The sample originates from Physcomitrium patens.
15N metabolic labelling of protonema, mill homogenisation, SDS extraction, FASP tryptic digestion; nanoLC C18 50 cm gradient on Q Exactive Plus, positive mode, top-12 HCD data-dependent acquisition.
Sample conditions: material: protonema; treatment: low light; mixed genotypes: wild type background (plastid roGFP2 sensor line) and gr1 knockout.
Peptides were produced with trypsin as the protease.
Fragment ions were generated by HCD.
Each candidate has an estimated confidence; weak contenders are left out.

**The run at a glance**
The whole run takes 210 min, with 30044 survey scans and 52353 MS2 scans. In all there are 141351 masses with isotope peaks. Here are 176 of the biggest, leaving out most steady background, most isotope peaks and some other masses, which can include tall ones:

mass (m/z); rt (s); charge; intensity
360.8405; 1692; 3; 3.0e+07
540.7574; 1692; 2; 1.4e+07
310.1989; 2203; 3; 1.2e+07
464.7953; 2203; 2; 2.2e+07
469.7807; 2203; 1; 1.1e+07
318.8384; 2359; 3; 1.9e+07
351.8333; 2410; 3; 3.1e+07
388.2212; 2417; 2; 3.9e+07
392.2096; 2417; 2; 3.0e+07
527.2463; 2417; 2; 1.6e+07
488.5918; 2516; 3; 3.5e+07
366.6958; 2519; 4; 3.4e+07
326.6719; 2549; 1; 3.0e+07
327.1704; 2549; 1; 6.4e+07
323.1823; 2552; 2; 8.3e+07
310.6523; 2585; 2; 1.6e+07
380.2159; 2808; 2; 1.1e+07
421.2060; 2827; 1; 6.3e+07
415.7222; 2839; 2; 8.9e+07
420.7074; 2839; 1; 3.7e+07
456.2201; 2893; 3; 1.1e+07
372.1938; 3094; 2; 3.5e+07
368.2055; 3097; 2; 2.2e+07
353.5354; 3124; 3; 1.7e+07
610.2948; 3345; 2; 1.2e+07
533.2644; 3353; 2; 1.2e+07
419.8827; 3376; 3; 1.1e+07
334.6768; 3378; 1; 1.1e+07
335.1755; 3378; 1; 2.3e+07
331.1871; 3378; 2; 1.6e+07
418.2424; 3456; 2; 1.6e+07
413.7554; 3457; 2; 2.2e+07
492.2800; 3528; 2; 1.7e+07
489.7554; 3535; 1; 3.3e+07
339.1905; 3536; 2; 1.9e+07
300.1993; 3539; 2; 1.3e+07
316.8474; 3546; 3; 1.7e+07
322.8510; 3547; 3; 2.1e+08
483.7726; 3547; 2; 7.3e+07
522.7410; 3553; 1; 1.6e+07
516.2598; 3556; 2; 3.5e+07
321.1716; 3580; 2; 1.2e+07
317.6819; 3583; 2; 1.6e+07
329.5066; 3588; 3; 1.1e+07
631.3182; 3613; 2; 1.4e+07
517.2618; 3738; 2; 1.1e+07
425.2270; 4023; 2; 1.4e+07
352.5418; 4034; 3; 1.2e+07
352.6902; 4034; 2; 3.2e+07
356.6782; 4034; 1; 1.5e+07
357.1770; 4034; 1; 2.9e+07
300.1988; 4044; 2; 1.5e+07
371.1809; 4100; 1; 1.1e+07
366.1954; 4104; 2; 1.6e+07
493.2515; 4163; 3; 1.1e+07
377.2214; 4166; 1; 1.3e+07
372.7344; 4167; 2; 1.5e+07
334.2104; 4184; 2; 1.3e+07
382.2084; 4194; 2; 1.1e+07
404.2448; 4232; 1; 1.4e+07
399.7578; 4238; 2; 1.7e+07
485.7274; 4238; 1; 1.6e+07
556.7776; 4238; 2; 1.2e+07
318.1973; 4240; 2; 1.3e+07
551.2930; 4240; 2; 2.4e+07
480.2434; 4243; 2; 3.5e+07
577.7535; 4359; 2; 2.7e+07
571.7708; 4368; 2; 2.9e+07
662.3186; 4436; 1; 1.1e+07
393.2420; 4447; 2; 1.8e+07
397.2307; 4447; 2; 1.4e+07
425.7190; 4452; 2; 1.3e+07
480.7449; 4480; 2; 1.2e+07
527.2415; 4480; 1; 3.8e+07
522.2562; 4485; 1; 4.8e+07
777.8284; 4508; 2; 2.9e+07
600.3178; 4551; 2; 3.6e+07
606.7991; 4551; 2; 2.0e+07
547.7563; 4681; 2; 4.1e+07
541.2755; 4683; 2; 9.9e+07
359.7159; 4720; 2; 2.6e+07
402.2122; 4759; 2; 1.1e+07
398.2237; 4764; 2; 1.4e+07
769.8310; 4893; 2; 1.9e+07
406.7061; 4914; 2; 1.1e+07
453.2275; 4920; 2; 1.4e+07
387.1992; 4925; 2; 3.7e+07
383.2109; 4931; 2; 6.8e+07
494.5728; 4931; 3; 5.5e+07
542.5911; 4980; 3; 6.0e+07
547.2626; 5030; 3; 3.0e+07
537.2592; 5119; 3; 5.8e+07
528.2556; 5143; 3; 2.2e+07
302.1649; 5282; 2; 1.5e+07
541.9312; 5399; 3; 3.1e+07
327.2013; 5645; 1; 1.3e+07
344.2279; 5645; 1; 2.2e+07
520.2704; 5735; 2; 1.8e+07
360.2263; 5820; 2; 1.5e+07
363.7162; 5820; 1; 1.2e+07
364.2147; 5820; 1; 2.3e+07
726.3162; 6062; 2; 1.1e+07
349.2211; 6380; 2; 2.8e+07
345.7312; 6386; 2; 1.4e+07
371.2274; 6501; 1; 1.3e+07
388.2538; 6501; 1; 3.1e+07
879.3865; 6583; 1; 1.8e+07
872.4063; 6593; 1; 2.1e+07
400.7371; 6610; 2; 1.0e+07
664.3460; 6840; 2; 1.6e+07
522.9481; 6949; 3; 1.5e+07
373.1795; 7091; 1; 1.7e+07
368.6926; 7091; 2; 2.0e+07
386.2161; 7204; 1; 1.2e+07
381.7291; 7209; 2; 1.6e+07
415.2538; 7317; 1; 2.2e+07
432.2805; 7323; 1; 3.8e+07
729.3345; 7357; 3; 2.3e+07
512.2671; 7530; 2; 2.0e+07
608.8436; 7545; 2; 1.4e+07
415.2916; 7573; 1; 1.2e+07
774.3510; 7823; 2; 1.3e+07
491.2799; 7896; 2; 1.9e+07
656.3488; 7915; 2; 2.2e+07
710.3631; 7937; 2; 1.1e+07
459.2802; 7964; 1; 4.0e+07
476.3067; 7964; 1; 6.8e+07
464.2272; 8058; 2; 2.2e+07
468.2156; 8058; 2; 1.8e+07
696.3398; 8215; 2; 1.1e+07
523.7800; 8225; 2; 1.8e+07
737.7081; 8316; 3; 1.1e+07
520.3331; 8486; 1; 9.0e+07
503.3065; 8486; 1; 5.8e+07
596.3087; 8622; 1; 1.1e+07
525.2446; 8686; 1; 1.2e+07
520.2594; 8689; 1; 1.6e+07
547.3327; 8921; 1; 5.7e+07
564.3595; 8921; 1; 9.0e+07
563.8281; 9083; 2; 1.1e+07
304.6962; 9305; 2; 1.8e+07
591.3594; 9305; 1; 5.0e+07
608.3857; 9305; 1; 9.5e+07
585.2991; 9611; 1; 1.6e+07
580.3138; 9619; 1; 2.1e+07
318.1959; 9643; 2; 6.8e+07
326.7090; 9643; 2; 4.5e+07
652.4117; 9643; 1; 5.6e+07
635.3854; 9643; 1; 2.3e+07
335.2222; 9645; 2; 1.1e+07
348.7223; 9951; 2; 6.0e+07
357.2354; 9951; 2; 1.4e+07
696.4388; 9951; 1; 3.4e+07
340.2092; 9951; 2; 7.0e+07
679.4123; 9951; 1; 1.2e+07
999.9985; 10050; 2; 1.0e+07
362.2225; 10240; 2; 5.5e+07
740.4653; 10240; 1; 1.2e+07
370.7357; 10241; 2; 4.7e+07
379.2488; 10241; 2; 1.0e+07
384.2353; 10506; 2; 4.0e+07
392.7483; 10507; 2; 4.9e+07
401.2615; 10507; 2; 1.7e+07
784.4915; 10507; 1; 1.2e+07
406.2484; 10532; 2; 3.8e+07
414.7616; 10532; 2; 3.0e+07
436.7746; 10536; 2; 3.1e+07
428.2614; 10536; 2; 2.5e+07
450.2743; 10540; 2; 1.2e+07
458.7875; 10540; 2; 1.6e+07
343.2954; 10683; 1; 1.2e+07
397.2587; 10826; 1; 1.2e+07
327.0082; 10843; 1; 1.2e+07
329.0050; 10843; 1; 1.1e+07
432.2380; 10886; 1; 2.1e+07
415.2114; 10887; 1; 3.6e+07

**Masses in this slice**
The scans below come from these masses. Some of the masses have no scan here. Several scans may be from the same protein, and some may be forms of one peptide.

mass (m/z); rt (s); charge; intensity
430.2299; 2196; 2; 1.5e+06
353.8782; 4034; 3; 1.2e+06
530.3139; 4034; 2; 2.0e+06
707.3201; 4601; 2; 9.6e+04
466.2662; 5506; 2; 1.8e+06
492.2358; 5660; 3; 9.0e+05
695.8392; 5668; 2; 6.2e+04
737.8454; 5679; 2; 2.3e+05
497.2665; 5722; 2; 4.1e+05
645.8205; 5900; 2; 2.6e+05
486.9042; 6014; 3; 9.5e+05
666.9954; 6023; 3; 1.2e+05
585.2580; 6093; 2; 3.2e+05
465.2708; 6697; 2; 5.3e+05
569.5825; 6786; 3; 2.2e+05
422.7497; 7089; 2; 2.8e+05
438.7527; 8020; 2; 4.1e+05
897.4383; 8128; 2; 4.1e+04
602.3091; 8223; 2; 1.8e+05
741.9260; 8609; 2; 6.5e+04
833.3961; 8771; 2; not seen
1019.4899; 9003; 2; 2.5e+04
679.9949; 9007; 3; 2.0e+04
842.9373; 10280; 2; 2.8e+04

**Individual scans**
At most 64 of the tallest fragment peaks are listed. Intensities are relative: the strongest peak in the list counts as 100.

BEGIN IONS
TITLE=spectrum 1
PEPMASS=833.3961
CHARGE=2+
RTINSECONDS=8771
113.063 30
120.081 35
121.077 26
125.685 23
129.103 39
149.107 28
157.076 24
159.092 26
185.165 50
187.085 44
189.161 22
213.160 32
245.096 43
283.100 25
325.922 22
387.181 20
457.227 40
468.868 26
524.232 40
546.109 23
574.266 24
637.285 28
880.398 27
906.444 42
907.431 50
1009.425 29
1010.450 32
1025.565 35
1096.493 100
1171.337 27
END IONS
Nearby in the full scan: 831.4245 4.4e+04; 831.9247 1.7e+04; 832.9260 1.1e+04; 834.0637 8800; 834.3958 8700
Identified fragments:
| m/z | ion |
|---|---|
| 524.232 | y4 |
| 880.398 | y7 |
| 1009.425 | y8 |
| 1096.493 | y9 |
| 213.160 | b2 |
| 457.227 | b4 |
| 185.165 | a2 |
Peptide call: VLDELSENEISMMR, probable, 90%

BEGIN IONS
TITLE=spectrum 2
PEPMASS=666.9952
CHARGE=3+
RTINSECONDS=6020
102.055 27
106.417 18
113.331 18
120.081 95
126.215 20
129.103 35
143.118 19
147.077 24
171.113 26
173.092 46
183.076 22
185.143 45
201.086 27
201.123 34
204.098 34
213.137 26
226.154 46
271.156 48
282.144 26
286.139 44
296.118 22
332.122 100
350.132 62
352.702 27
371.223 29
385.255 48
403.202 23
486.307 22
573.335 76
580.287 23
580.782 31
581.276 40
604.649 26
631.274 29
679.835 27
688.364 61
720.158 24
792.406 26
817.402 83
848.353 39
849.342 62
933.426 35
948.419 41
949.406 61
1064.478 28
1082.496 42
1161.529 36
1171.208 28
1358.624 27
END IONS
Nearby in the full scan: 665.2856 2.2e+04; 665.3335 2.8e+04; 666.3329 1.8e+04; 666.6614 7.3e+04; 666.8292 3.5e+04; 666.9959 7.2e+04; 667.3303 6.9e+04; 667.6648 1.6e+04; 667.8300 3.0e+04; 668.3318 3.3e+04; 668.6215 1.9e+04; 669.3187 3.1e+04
Identified fragments:
| m/z | ion |
|---|---|
| 385.255 | y3 |
| 486.307 | y4 |
| 573.335 | y5 |
| 688.364 | y6 |
| 817.402 | y7 |
| 580.782 | y10++ |
| 1358.624 | y12 |
| 679.835 | y12++ |
| 792.406 | y14++ |
| 201.086 | b2 |
| 1082.496 | b10 |
| 183.076 | b2-H2O |
| 282.144 | b3-H2O |
| 1064.478 | b10-H2O |
| 102.055 | a1 |
| 173.092 | a2 |
| 286.139 | AVD internal |
Peptide call: EAVDPKPTEDVEDSTPLR with an M+1 precursor, confident, 99%

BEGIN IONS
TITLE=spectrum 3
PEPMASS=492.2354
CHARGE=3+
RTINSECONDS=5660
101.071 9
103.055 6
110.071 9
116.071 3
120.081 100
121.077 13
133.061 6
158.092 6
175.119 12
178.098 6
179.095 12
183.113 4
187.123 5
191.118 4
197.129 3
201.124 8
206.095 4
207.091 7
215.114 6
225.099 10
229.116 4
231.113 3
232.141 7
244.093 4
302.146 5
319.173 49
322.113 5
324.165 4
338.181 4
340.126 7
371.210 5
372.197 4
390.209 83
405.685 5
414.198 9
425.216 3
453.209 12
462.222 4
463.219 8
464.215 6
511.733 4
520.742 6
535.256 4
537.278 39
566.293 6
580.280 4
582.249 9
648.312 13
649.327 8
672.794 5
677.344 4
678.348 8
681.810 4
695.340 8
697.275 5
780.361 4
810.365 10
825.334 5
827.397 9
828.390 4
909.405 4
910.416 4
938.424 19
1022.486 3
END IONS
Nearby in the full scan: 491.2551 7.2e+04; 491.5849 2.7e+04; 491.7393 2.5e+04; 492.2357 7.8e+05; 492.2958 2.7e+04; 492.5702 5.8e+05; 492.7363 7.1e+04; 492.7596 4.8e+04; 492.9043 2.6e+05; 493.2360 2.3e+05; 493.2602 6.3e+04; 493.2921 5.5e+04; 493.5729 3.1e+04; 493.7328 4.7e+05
Identified fragments:
| m/z | ion |
|---|---|
| 175.119 | y1 |
| 232.141 | y2 |
| 319.173 | y3 |
| 390.209 | y4 |
| 537.278 | y5 |
| 780.361 | y7 |
| 909.405 | y8 |
| 1022.486 | y9 |
| 580.280 | y10++ |
| 229.116 | b2 |
| 453.209 | b4 |
| 566.293 | b5 |
| 695.340 | b6 |
| 810.365 | b7 |
| 405.685 | b7++ |
| 938.424 | b8 |
| 158.092 | y1-NH3 |
| 215.114 | y2-NH3 |
| 302.146 | y3-NH3 |
| 372.197 | y4-H2O |
| 648.312 | y6-NH3 |
| 324.165 | y6-H2O++ |
| 672.794 | y12-NH3++ |
| 201.124 | a2 |
| 425.216 | a4 |
| 225.099 | SH internal |
| 244.093 | DQ internal |
| 322.113 | DSH-H2O internal |
| 338.181 | SHL internal |
| 340.126 | DSH internal |
| 101.071 | Q immonium |
| 110.071 | H immonium |
| 120.081 | F immonium |
| 910.416 | y8 isotope |
Peptide call: LDSHLEDQFASGR, confident, 99%

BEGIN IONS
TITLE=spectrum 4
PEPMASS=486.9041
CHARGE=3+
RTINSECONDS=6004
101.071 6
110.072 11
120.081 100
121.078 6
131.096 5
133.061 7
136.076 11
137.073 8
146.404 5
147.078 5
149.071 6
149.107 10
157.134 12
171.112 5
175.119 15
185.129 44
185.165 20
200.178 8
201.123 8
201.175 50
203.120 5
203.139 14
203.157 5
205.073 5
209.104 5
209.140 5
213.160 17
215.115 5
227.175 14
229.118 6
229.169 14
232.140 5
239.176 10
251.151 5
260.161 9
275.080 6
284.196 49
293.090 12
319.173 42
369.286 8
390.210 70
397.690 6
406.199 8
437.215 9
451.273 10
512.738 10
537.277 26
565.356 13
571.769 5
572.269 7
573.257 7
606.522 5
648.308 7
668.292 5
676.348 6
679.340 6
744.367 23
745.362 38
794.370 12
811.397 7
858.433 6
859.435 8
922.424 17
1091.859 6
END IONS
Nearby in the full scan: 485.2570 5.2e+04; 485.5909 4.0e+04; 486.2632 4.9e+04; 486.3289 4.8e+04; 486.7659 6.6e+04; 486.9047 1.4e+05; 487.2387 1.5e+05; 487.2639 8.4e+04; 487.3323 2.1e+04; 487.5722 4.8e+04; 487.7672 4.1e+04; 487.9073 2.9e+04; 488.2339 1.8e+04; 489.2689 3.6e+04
Identified fragments:
| m/z | ion |
|---|---|
| 175.119 | y1 |
| 232.140 | y2 |
| 319.173 | y3 |
| 390.210 | y4 |
| 537.277 | y5 |
| 229.118 | b2 |
| 437.215 | b4 |
| 679.340 | b6 |
| 794.370 | b7 |
| 397.690 | b7++ |
| 922.424 | b8 |
| 215.115 | y2-NH3 |
| 648.308 | y6-NH3 |
| 571.769 | y10-NH3++ |
| 201.123 | a2 |
| 101.071 | Q immonium |
| 110.072 | H immonium |
| 120.081 | F immonium |
| 572.269 | y10-NH3++ isotope |
Peptide call: LDAHLEDQFASGR, confident, 99%

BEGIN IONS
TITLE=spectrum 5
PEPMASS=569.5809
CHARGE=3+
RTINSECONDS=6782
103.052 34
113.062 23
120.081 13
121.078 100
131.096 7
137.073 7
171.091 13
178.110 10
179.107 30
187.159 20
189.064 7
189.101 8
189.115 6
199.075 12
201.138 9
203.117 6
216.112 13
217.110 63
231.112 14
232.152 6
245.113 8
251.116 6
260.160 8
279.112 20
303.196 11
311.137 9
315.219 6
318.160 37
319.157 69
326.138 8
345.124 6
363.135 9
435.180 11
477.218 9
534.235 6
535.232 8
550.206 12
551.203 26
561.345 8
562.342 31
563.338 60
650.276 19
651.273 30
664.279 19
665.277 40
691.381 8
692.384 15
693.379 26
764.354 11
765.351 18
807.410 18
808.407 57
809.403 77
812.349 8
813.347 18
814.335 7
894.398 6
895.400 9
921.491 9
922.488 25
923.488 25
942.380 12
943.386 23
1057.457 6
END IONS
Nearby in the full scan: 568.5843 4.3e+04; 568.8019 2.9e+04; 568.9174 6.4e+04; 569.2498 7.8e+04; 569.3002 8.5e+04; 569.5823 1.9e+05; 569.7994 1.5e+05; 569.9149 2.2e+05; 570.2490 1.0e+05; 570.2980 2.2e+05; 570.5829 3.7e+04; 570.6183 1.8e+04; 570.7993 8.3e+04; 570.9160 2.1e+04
Identified fragments:
| m/z | ion |
|---|---|
| 765.351 | y6 |
| 894.398 | y7 |
| 1057.457 | y8 |
| 650.276 | b5 |
| 813.347 | b6 |
| 942.380 | b7 |
Peptide call: M(+15.99)YLPEYEDTESWK, probable, 85%

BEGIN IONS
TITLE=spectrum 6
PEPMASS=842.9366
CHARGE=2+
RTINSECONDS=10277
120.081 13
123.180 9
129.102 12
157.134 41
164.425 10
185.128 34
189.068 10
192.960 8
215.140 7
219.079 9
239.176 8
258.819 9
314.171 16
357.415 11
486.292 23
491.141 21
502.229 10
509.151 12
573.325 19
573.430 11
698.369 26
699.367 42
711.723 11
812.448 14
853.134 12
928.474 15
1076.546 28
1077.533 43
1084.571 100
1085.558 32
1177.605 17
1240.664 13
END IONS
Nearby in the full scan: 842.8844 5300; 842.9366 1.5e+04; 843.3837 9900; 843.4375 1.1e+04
Identified fragments:
| m/z | ion |
|---|---|
| 486.292 | y4 |
| 573.325 | y5 |
| 1084.571 | y9 |
| 1240.664 | y11 |
| 185.128 | b2 |
| 314.171 | b3 |
| 502.229 | b5 |
| 129.102 | y1-H2O |
| 157.134 | a2 |
Peptide call: AIEMGVPDLWSPELK, confident, 99%

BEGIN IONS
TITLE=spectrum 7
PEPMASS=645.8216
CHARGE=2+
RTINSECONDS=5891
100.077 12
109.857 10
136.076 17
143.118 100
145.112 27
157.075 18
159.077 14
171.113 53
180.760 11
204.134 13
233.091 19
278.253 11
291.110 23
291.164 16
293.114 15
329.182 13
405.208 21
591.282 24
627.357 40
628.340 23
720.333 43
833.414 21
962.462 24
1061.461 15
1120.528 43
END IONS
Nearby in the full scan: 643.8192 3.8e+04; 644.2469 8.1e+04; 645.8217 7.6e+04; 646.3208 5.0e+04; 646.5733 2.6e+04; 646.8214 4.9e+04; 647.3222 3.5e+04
Identified fragments:
| m/z | ion |
|---|---|
| 204.134 | y2 |
| 291.164 | y3 |
| 405.208 | y4 |
| 591.282 | y5 |
| 720.333 | y6 |
| 833.414 | y7 |
| 962.462 | y8 |
| 1120.528 | y10 |
| 171.113 | b2 |
| 329.182 | b4 |
| 143.118 | a2 |
| 159.077 | GT internal |
Peptide call: AVGTEIEWNSGK, confident, 99%

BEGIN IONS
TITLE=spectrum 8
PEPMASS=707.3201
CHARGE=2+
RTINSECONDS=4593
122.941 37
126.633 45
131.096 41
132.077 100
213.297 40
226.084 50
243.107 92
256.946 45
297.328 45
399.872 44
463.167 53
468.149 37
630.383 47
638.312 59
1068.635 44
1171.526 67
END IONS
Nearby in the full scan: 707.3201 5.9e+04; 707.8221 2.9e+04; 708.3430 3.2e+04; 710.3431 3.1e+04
Identified fragments:
| m/z | ion |
|---|---|
| 638.312 | y5 |
| 1171.526 | y10 |
| 243.107 | b2 |
| 226.084 | b2-NH3 |
Peptide call: NQSDSMIYQAEK, possible, 60%

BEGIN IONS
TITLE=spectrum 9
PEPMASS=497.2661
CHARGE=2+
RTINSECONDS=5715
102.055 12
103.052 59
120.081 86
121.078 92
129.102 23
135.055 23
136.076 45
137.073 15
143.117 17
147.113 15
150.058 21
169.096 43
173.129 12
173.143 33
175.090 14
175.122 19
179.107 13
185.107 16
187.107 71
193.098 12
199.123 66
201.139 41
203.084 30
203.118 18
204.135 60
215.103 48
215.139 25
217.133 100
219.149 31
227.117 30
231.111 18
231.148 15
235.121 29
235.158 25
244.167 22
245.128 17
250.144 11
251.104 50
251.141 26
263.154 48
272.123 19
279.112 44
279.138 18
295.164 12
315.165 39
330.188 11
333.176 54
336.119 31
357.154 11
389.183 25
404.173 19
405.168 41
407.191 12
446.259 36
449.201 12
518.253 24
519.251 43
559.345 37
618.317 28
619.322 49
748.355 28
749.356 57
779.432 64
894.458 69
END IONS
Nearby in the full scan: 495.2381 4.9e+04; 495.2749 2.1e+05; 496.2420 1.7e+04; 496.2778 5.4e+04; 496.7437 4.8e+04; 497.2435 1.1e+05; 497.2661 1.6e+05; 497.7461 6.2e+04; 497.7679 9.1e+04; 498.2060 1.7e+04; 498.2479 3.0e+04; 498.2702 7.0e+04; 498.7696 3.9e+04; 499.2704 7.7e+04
Identified fragments:
| m/z | ion |
|---|---|
| 147.113 | y1 |
| 204.135 | y2 |
| 333.176 | y3 |
| 446.259 | y4 |
| 559.345 | y5 |
| 779.432 | y7 |
| 894.458 | y8 |
| 215.103 | b2 |
| 272.123 | b3 |
| 129.102 | y1-H2O |
| 315.165 | y3-H2O |
| 187.107 | a2 |
| 336.119 | DGY internal |
| 449.201 | DGYI internal |
| 102.055 | E immonium |
| 136.076 | Y immonium |
Peptide call: VDGYILEGK, confident, 99%

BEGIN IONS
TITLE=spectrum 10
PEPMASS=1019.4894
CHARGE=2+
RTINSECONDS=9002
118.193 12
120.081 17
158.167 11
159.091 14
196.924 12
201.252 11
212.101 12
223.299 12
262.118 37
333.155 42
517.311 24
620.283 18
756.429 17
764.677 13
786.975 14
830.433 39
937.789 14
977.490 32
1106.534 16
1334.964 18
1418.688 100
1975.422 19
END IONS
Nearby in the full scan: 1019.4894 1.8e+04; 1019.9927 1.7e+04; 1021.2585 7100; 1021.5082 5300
Identified fragments:
| m/z | ion |
|---|---|
| 517.311 | y4 |
| 830.433 | y7 |
| 977.490 | y8 |
| 1106.534 | y9 |
| 1418.688 | y12 |
| 262.118 | b2 |
| 333.155 | b3 |
| 620.283 | b5 |
| 212.101 | PN internal |
| 120.081 | F immonium |
| 159.091 | W immonium |
Peptide call: FNAWTPNTEFPTDTQIR, probable, 90%

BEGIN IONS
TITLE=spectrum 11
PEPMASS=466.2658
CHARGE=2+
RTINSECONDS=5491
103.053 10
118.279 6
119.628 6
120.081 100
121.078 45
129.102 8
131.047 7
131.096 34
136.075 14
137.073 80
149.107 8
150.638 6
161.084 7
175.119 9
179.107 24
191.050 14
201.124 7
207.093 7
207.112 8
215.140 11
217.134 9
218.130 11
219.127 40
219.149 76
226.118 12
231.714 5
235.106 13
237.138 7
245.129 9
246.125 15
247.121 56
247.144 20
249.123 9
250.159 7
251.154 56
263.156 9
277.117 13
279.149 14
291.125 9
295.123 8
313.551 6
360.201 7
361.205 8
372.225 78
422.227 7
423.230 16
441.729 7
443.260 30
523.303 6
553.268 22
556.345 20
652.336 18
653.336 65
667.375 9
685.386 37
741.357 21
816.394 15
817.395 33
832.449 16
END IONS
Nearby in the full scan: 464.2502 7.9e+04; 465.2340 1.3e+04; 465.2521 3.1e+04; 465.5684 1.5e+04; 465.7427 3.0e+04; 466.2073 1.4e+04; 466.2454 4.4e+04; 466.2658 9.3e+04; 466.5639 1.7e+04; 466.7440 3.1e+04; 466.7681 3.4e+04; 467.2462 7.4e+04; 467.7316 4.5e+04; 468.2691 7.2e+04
Identified fragments:
| m/z | ion |
|---|---|
| 372.225 | y4 |
| 443.260 | y5 |
| 556.345 | y6 |
| 685.386 | y7 |
| 832.449 | y8 |
| 247.144 | b2 |
| 129.102 | y1-H2O |
| 201.124 | y2-NH3 |
| 667.375 | y7-H2O |
| 219.149 | a2 |
| 226.118 | APG internal |
| 120.081 | F immonium |
Peptide call: VFEIAPGAK, confident, 99%

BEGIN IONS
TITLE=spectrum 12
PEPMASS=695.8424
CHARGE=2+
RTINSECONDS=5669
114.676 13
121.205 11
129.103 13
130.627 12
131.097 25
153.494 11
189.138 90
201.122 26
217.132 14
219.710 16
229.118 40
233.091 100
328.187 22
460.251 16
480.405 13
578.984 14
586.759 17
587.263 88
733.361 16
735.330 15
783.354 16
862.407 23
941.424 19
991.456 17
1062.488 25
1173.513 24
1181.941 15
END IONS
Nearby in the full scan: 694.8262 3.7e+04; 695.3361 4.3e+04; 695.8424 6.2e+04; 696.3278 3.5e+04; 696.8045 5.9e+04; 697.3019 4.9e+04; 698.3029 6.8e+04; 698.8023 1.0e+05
Identified fragments:
| m/z | ion |
|---|---|
| 460.251 | y4 |
| 733.361 | y6 |
| 862.407 | y7 |
| 991.456 | y8 |
| 1062.488 | y9 |
| 229.118 | b2 |
| 328.187 | b3 |
| 129.103 | y1-H2O |
| 201.122 | a2 |
Peptide call: LDVAEEC(+57.02)LNQAK with an M+1 precursor, confident, 99%

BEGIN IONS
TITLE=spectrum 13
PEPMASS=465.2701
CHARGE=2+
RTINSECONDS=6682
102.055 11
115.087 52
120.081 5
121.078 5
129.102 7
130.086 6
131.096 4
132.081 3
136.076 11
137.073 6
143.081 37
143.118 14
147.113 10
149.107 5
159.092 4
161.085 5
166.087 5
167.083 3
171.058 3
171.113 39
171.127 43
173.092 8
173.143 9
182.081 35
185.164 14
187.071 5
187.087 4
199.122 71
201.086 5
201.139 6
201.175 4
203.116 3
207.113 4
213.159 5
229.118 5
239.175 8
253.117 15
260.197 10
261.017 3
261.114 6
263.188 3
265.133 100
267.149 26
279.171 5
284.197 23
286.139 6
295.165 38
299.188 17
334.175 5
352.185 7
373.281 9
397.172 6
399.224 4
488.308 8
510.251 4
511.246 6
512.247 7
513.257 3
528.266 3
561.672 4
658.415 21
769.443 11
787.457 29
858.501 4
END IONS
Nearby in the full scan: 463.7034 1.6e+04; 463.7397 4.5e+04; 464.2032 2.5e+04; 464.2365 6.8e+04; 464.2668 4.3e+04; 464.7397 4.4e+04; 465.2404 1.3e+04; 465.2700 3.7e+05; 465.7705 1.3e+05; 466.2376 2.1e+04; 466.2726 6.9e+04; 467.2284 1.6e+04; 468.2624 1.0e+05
Identified fragments:
| m/z | ion |
|---|---|
| 147.113 | y1 |
| 260.197 | y2 |
| 373.281 | y3 |
| 488.308 | y4 |
| 658.415 | y6 |
| 787.457 | y7 |
| 858.501 | y8 |
| 143.081 | b2 |
| 129.102 | y1-H2O |
| 130.086 | y1-NH3 |
| 769.443 | y7-H2O |
| 115.087 | a2 |
| 286.139 | GID internal |
| 399.224 | GIDL internal |
| 102.055 | E immonium |
Peptide call: AAEGIDLLK, confident, 99%

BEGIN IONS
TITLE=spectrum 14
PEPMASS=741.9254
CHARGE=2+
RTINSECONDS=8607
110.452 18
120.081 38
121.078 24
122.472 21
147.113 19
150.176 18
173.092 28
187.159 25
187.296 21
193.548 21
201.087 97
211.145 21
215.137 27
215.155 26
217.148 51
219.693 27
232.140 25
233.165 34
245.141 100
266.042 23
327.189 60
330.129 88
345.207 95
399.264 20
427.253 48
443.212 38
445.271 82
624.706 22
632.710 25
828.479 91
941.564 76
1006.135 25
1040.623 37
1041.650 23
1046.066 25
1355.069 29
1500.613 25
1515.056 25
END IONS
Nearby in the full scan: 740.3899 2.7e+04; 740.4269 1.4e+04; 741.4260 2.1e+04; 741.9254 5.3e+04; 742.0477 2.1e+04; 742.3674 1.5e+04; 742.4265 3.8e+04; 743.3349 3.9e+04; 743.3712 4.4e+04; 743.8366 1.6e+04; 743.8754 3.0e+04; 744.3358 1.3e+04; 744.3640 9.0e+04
Identified fragments:
| m/z | ion |
|---|---|
| 147.113 | y1 |
| 828.479 | y7 |
| 941.564 | y8 |
| 1040.623 | y9 |
| 201.087 | b2 |
| 330.129 | b3 |
| 443.212 | b4 |
| 173.092 | a2 |
Peptide call: AEEIVLPEQTIIK, confident, 99%

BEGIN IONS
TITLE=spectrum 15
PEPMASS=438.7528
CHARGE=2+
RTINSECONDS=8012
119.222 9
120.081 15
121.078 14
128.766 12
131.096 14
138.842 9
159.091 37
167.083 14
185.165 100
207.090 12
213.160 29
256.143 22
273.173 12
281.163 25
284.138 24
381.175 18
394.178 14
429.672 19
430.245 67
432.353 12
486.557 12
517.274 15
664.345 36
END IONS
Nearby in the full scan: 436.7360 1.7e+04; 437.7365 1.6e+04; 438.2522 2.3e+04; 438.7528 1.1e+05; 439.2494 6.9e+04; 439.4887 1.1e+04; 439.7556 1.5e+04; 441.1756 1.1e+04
Identified fragments:
| m/z | ion |
|---|---|
| 430.245 | y3 |
| 517.274 | y4 |
| 664.345 | y5 |
| 213.160 | b2 |
| 185.165 | a2 |
| 256.143 | PW-CO internal |
| 284.138 | PW internal |
| 120.081 | F immonium |
| 159.091 | W immonium |
Peptide call: VLFSPWK, probable, 90%

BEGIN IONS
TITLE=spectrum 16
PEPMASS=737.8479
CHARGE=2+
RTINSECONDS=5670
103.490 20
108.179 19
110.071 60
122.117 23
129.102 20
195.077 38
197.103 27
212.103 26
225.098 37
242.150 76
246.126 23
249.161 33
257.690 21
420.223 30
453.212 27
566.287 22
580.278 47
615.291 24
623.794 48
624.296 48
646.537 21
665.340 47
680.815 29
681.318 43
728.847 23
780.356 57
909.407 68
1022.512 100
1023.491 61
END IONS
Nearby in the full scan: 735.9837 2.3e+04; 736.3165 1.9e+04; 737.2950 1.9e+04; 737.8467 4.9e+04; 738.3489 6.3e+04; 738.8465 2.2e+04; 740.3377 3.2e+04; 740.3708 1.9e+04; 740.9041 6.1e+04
The same neutral mass as scan 3, at another charge and at about the same time. Recurring here: scan 3's b4, b5, y7, y8 and y10++.
Identified fragments:
| m/z | ion |
|---|---|
| 665.340 | y6 |
| 780.356 | y7 |
| 909.407 | y8 |
| 580.278 | y10++ |
| 623.794 | y11++ |
| 681.318 | y12++ |
| 453.212 | b4 |
| 566.287 | b5 |
| 615.291 | y11-NH3++ |
| 728.847 | parent-H2O++ |
| 197.103 | SH-CO internal |
| 225.098 | SH internal |
| 110.071 | H immonium |
| 624.296 | y11++ isotope |
Peptide call: LDSHLEDQFASGR, confident, 99%

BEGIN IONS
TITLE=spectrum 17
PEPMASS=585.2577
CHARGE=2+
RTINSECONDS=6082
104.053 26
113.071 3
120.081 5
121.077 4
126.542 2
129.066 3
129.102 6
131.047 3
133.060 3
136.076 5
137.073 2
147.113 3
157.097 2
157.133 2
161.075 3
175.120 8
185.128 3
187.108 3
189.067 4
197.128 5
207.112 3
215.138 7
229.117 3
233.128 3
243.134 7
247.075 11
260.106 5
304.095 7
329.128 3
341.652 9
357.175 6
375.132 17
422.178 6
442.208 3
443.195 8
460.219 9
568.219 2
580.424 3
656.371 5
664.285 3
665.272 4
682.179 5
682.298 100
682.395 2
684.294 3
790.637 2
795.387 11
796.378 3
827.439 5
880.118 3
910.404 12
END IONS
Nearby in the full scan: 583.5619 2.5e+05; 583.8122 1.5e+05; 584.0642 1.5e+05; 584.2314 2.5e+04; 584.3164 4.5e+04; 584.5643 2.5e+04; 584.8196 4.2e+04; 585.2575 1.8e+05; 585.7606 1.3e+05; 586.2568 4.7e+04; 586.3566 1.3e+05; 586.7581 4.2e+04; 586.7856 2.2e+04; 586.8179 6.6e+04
Identified fragments:
| m/z | ion |
|---|---|
| 175.120 | y1 |
| 422.178 | y3 |
| 682.298 | y5 |
| 341.652 | y5++ |
| 795.387 | y6 |
| 910.404 | y7 |
| 129.066 | b2 |
| 260.106 | b3 |
| 375.132 | b4 |
| 568.219 | y4-NH3 |
| 664.285 | y5-H2O |
| 665.272 | y5-NH3 |
| 161.075 | GM-CO internal |
| 189.067 | GM internal |
| 229.117 | DL internal |
| 247.075 | MD internal |
| 304.095 | GMD internal |
| 104.053 | M immonium |
| 136.076 | Y immonium |
Peptide call: AGMDLPYSC(+57.02)R, confident, 99%

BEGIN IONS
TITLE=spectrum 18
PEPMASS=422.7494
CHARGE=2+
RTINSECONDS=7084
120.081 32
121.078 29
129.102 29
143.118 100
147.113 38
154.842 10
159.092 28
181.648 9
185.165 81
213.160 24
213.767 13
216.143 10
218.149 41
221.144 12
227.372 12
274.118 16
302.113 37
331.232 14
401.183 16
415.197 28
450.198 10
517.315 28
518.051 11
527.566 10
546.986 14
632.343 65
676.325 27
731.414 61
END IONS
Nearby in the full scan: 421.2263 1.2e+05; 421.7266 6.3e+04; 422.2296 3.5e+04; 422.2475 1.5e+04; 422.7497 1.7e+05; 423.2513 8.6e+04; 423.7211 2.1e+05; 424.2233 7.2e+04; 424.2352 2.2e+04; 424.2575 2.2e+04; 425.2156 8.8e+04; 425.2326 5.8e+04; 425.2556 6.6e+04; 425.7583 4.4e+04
Identified fragments:
| m/z | ion |
|---|---|
| 147.113 | y1 |
| 218.149 | y2 |
| 331.232 | y3 |
| 517.315 | y4 |
| 632.343 | y5 |
| 731.414 | y6 |
| 213.160 | b2 |
| 129.102 | y1-H2O |
| 185.165 | a2 |
| 274.118 | DW-CO internal |
| 302.113 | DW internal |
| 401.183 | VDW internal |
| 415.197 | DWL internal |
| 159.092 | W immonium |
Peptide call: IVDWLAK, confident, 99%

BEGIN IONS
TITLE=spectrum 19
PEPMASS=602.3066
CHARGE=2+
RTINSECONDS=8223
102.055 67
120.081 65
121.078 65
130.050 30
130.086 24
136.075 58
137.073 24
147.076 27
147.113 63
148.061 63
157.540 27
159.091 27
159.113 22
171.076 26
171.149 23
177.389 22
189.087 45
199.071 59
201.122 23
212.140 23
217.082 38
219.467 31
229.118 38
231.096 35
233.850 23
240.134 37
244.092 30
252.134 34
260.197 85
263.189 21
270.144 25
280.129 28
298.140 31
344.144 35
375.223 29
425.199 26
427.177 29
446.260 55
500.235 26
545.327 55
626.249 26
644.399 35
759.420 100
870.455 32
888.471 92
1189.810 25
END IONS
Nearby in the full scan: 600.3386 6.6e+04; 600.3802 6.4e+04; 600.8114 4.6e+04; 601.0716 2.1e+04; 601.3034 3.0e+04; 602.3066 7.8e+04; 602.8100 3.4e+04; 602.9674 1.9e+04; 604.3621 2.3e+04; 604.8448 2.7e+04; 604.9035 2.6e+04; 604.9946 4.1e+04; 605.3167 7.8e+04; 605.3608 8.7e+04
Identified fragments:
| m/z | ion |
|---|---|
| 147.113 | y1 |
| 260.197 | y2 |
| 375.223 | y3 |
| 446.260 | y4 |
| 545.327 | y5 |
| 644.399 | y6 |
| 759.420 | y7 |
| 888.471 | y8 |
| 217.082 | b2 |
| 130.086 | y1-NH3 |
| 870.455 | y8-H2O |
| 199.071 | b2-H2O |
| 298.140 | b3-H2O |
| 102.055 | a1 |
| 189.087 | a2 |
| 201.122 | VE-CO internal |
| 229.118 | VE internal |
| 344.144 | VED internal |
Peptide call: ESVEDVVADIK, confident, 99%

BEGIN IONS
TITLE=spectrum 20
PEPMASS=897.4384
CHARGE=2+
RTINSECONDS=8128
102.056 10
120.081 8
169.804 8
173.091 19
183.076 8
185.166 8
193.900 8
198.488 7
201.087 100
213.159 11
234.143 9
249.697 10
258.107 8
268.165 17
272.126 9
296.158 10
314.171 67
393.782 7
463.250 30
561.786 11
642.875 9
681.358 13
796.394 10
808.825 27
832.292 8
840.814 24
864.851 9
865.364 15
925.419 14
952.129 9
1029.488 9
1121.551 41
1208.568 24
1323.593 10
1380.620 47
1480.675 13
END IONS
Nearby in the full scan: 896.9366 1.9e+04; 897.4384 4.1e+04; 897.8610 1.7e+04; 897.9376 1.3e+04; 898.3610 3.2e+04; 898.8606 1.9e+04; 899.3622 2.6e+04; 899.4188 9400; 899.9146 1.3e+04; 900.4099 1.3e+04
Identified fragments:
| m/z | ion |
|---|---|
| 234.143 | y2 |
| 463.250 | y4 |
| 681.358 | y6 |
| 796.394 | y7 |
| 925.419 | y8 |
| 1121.551 | y10 |
| 1208.568 | y11 |
| 1323.593 | y12 |
| 1380.620 | y13 |
| 201.087 | b2 |
| 314.171 | b3 |
| 183.076 | b2-H2O |
| 296.158 | b3-H2O |
| 102.056 | a1 |
| 173.091 | a2 |
| 185.166 | IV-CO internal |
| 213.159 | IV internal |
| 272.126 | VGD internal |
| 120.081 | F immonium |
Peptide call: EAIVGDSPVEDFATQSK with an M+1 precursor, confident, 99%

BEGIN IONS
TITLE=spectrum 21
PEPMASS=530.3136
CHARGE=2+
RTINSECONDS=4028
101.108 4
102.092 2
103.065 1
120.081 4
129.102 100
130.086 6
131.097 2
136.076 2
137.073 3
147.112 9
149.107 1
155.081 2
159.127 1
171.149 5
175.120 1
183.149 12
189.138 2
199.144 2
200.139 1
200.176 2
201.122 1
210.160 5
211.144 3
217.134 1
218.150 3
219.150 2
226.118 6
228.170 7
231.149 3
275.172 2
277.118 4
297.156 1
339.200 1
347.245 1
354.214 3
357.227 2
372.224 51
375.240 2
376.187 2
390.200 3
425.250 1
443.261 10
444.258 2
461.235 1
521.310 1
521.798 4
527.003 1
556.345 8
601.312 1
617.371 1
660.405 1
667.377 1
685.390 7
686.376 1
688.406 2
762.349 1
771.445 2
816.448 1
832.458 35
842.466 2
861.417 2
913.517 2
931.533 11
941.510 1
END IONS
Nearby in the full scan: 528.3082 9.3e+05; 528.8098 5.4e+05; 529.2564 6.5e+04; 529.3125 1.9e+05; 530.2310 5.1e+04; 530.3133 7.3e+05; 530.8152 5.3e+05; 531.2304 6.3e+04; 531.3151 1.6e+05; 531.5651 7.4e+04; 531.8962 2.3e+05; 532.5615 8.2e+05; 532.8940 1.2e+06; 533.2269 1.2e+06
Relative to scan 11, this peptide measures about 128.10 Da heavier. Recurring here: that scan's y4, y5, y6, y7 and y8. Moved by the same mass: scan 11's b2 to 375.240 (b3 here).
Identified fragments:
| m/z | ion |
|---|---|
| 147.112 | y1 |
| 218.150 | y2 |
| 275.172 | y3 |
| 372.224 | y4 |
| 443.261 | y5 |
| 556.345 | y6 |
| 685.390 | y7 |
| 832.458 | y8 |
| 931.533 | y9 |
| 228.170 | b2 |
| 375.240 | b3 |
| 617.371 | b5 |
| 688.406 | b6 |
| 842.466 | b8 |
| 913.517 | b9 |
| 129.102 | y1-H2O |
| 130.086 | y1-NH3 |
| 200.139 | y2-H2O |
| 201.122 | y2-NH3 |
| 354.214 | y4-H2O |
| 667.377 | y7-H2O |
| 210.160 | b2-H2O |
| 211.144 | b2-NH3 |
| 357.227 | b3-H2O |
| 101.108 | a1 |
| 200.176 | a2 |
| 347.245 | a3 |
| 660.405 | a6 |
| 521.310 | parent-H2O++ |
| 521.798 | parent-NH3++ |
| 155.081 | PG internal |
| 226.118 | APG internal |
| 277.118 | FE internal |
| 297.156 | APGA internal |
| 376.187 | VFE internal |
| 390.200 | FEI internal |
| 120.081 | F immonium |
Peptide call: KVFEIAPGAK, confident, 99%

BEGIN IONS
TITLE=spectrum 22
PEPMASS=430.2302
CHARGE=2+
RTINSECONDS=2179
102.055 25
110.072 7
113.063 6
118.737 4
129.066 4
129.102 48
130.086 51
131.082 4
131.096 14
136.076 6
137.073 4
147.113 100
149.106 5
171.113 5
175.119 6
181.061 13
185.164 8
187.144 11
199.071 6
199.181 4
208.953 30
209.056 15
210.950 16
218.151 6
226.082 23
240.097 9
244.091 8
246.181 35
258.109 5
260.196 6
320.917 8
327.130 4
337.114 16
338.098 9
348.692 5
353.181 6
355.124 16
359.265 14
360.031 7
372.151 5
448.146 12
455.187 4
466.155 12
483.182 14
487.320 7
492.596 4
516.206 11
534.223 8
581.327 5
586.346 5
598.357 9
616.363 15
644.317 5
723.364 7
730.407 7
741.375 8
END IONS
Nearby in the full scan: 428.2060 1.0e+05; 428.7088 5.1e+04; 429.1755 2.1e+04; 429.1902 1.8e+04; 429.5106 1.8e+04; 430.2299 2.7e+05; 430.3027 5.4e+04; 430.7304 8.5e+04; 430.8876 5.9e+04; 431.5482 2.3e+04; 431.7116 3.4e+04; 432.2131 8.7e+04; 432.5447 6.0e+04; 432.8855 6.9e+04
Identified fragments:
| m/z | ion |
|---|---|
| 147.113 | y1 |
| 246.181 | y2 |
| 359.265 | y3 |
| 487.320 | y4 |
| 616.363 | y5 |
| 730.407 | y6 |
| 244.091 | b2 |
| 129.102 | y1-H2O |
| 130.086 | y1-NH3 |
| 598.357 | y5-H2O |
| 226.082 | b2-H2O |
| 355.124 | b3-H2O |
| 483.182 | b4-H2O |
| 102.055 | a1 |
| 240.097 | EQ-H2O internal |
| 258.109 | EQ internal |
| 372.151 | NEQ internal |
Peptide call: ENEQLVK, confident, 99%

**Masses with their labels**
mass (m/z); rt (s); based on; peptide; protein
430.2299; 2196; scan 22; ENEQLVK; GLB0
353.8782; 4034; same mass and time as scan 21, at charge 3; KVFEIAPGAK; GLB0
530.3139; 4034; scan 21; KVFEIAPGAK; GLB0
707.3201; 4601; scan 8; NQSDSMIYQAEK (uncertain); Chloroplast Hsp70-2 (D2XNF4), if the peptide is right
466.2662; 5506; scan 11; VFEIAPGAK; GLB0
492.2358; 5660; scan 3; LDSHLEDQFASGR; a variant or close relative of 40S ribosomal protein S8 (A9T469)
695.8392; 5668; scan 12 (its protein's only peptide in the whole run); LDVAEEC(+57.02)LNQAK with an M+1 precursor; Coatomer subunit beta' (A9SAN0) (rests on one peptide)
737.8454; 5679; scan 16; LDSHLEDQFASGR; a variant or close relative of 40S ribosomal protein S8 (A9T469)
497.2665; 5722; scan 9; VDGYILEGK; a variant or close relative of 40S ribosomal protein S8 (A9T469)
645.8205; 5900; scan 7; AVGTEIEWNSGK; Uncharacterized protein (A9TVZ4)
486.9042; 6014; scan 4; LDAHLEDQFASGR; 40S ribosomal protein S8 (A9T469)
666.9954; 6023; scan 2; EAVDPKPTEDVEDSTPLR with an M+1 precursor; Uncharacterized protein (A0A7I4C2T0)
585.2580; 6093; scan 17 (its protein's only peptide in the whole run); AGMDLPYSC(+57.02)R; PETF (rests on one peptide)
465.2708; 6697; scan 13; AAEGIDLLK; Chloroplast Hsp70-2 (D2XNF4)
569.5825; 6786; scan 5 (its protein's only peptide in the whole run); M(+15.99)YLPEYEDTESWK; cytokinin dehydrogenase (A0A2K1IGQ7) (rests on one peptide)
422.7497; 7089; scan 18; IVDWLAK; Chloroplast Hsp70-2 (D2XNF4)
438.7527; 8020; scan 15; VLFSPWK; a variant or close relative of plastoquinol--plastocyanin reductase (A0A2K1KX88)
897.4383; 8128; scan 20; EAIVGDSPVEDFATQSK with an M+1 precursor; Uncharacterized protein (A0A7I4C2T0)
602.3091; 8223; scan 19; ESVEDVVADIK; Uncharacterized protein (A0A7I4C2T0)
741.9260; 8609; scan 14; AEEIVLPEQTIIK; Uncharacterized protein (A0A7I4C2T0)
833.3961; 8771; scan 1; VLDELSENEISMMR; Uncharacterized protein (A0A7I4C2T0)
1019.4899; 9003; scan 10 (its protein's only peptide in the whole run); FNAWTPNTEFPTDTQIR; xth1 (rests on one peptide)
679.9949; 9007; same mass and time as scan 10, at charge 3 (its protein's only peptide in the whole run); FNAWTPNTEFPTDTQIR; xth1 (rests on one peptide)
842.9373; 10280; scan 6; AIEMGVPDLWSPELK; GLB0

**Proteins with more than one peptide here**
- Scans 1, 2, 14, 19 and 20: 5 peptides of Uncharacterized protein (LOC112273415, A0A7I4C2T0). These scans cover residues 357-385, 865-881, 1283-1295 and 1301-1314 of its 2034 residues.
- Scans 3, 4, 9 and 16: 3 peptides of 40S ribosomal protein S8 (LOC112275267, A9T469) or of its close relatives.
- Scans 6, 11, 21 and 22: 4 peptides of Anaerobic nitrite reductase GLB0 (GLB0, Q9M630). These scans cover residues 27-33, 53-62 and 139-153 of its 180 residues.
- Scans 13 and 18: 2 peptides of Chloroplast Hsp70-2 (D2XNF4). These scans cover residues 304-310 and 314-322 of its 707 residues. Scan 8 may belong here too.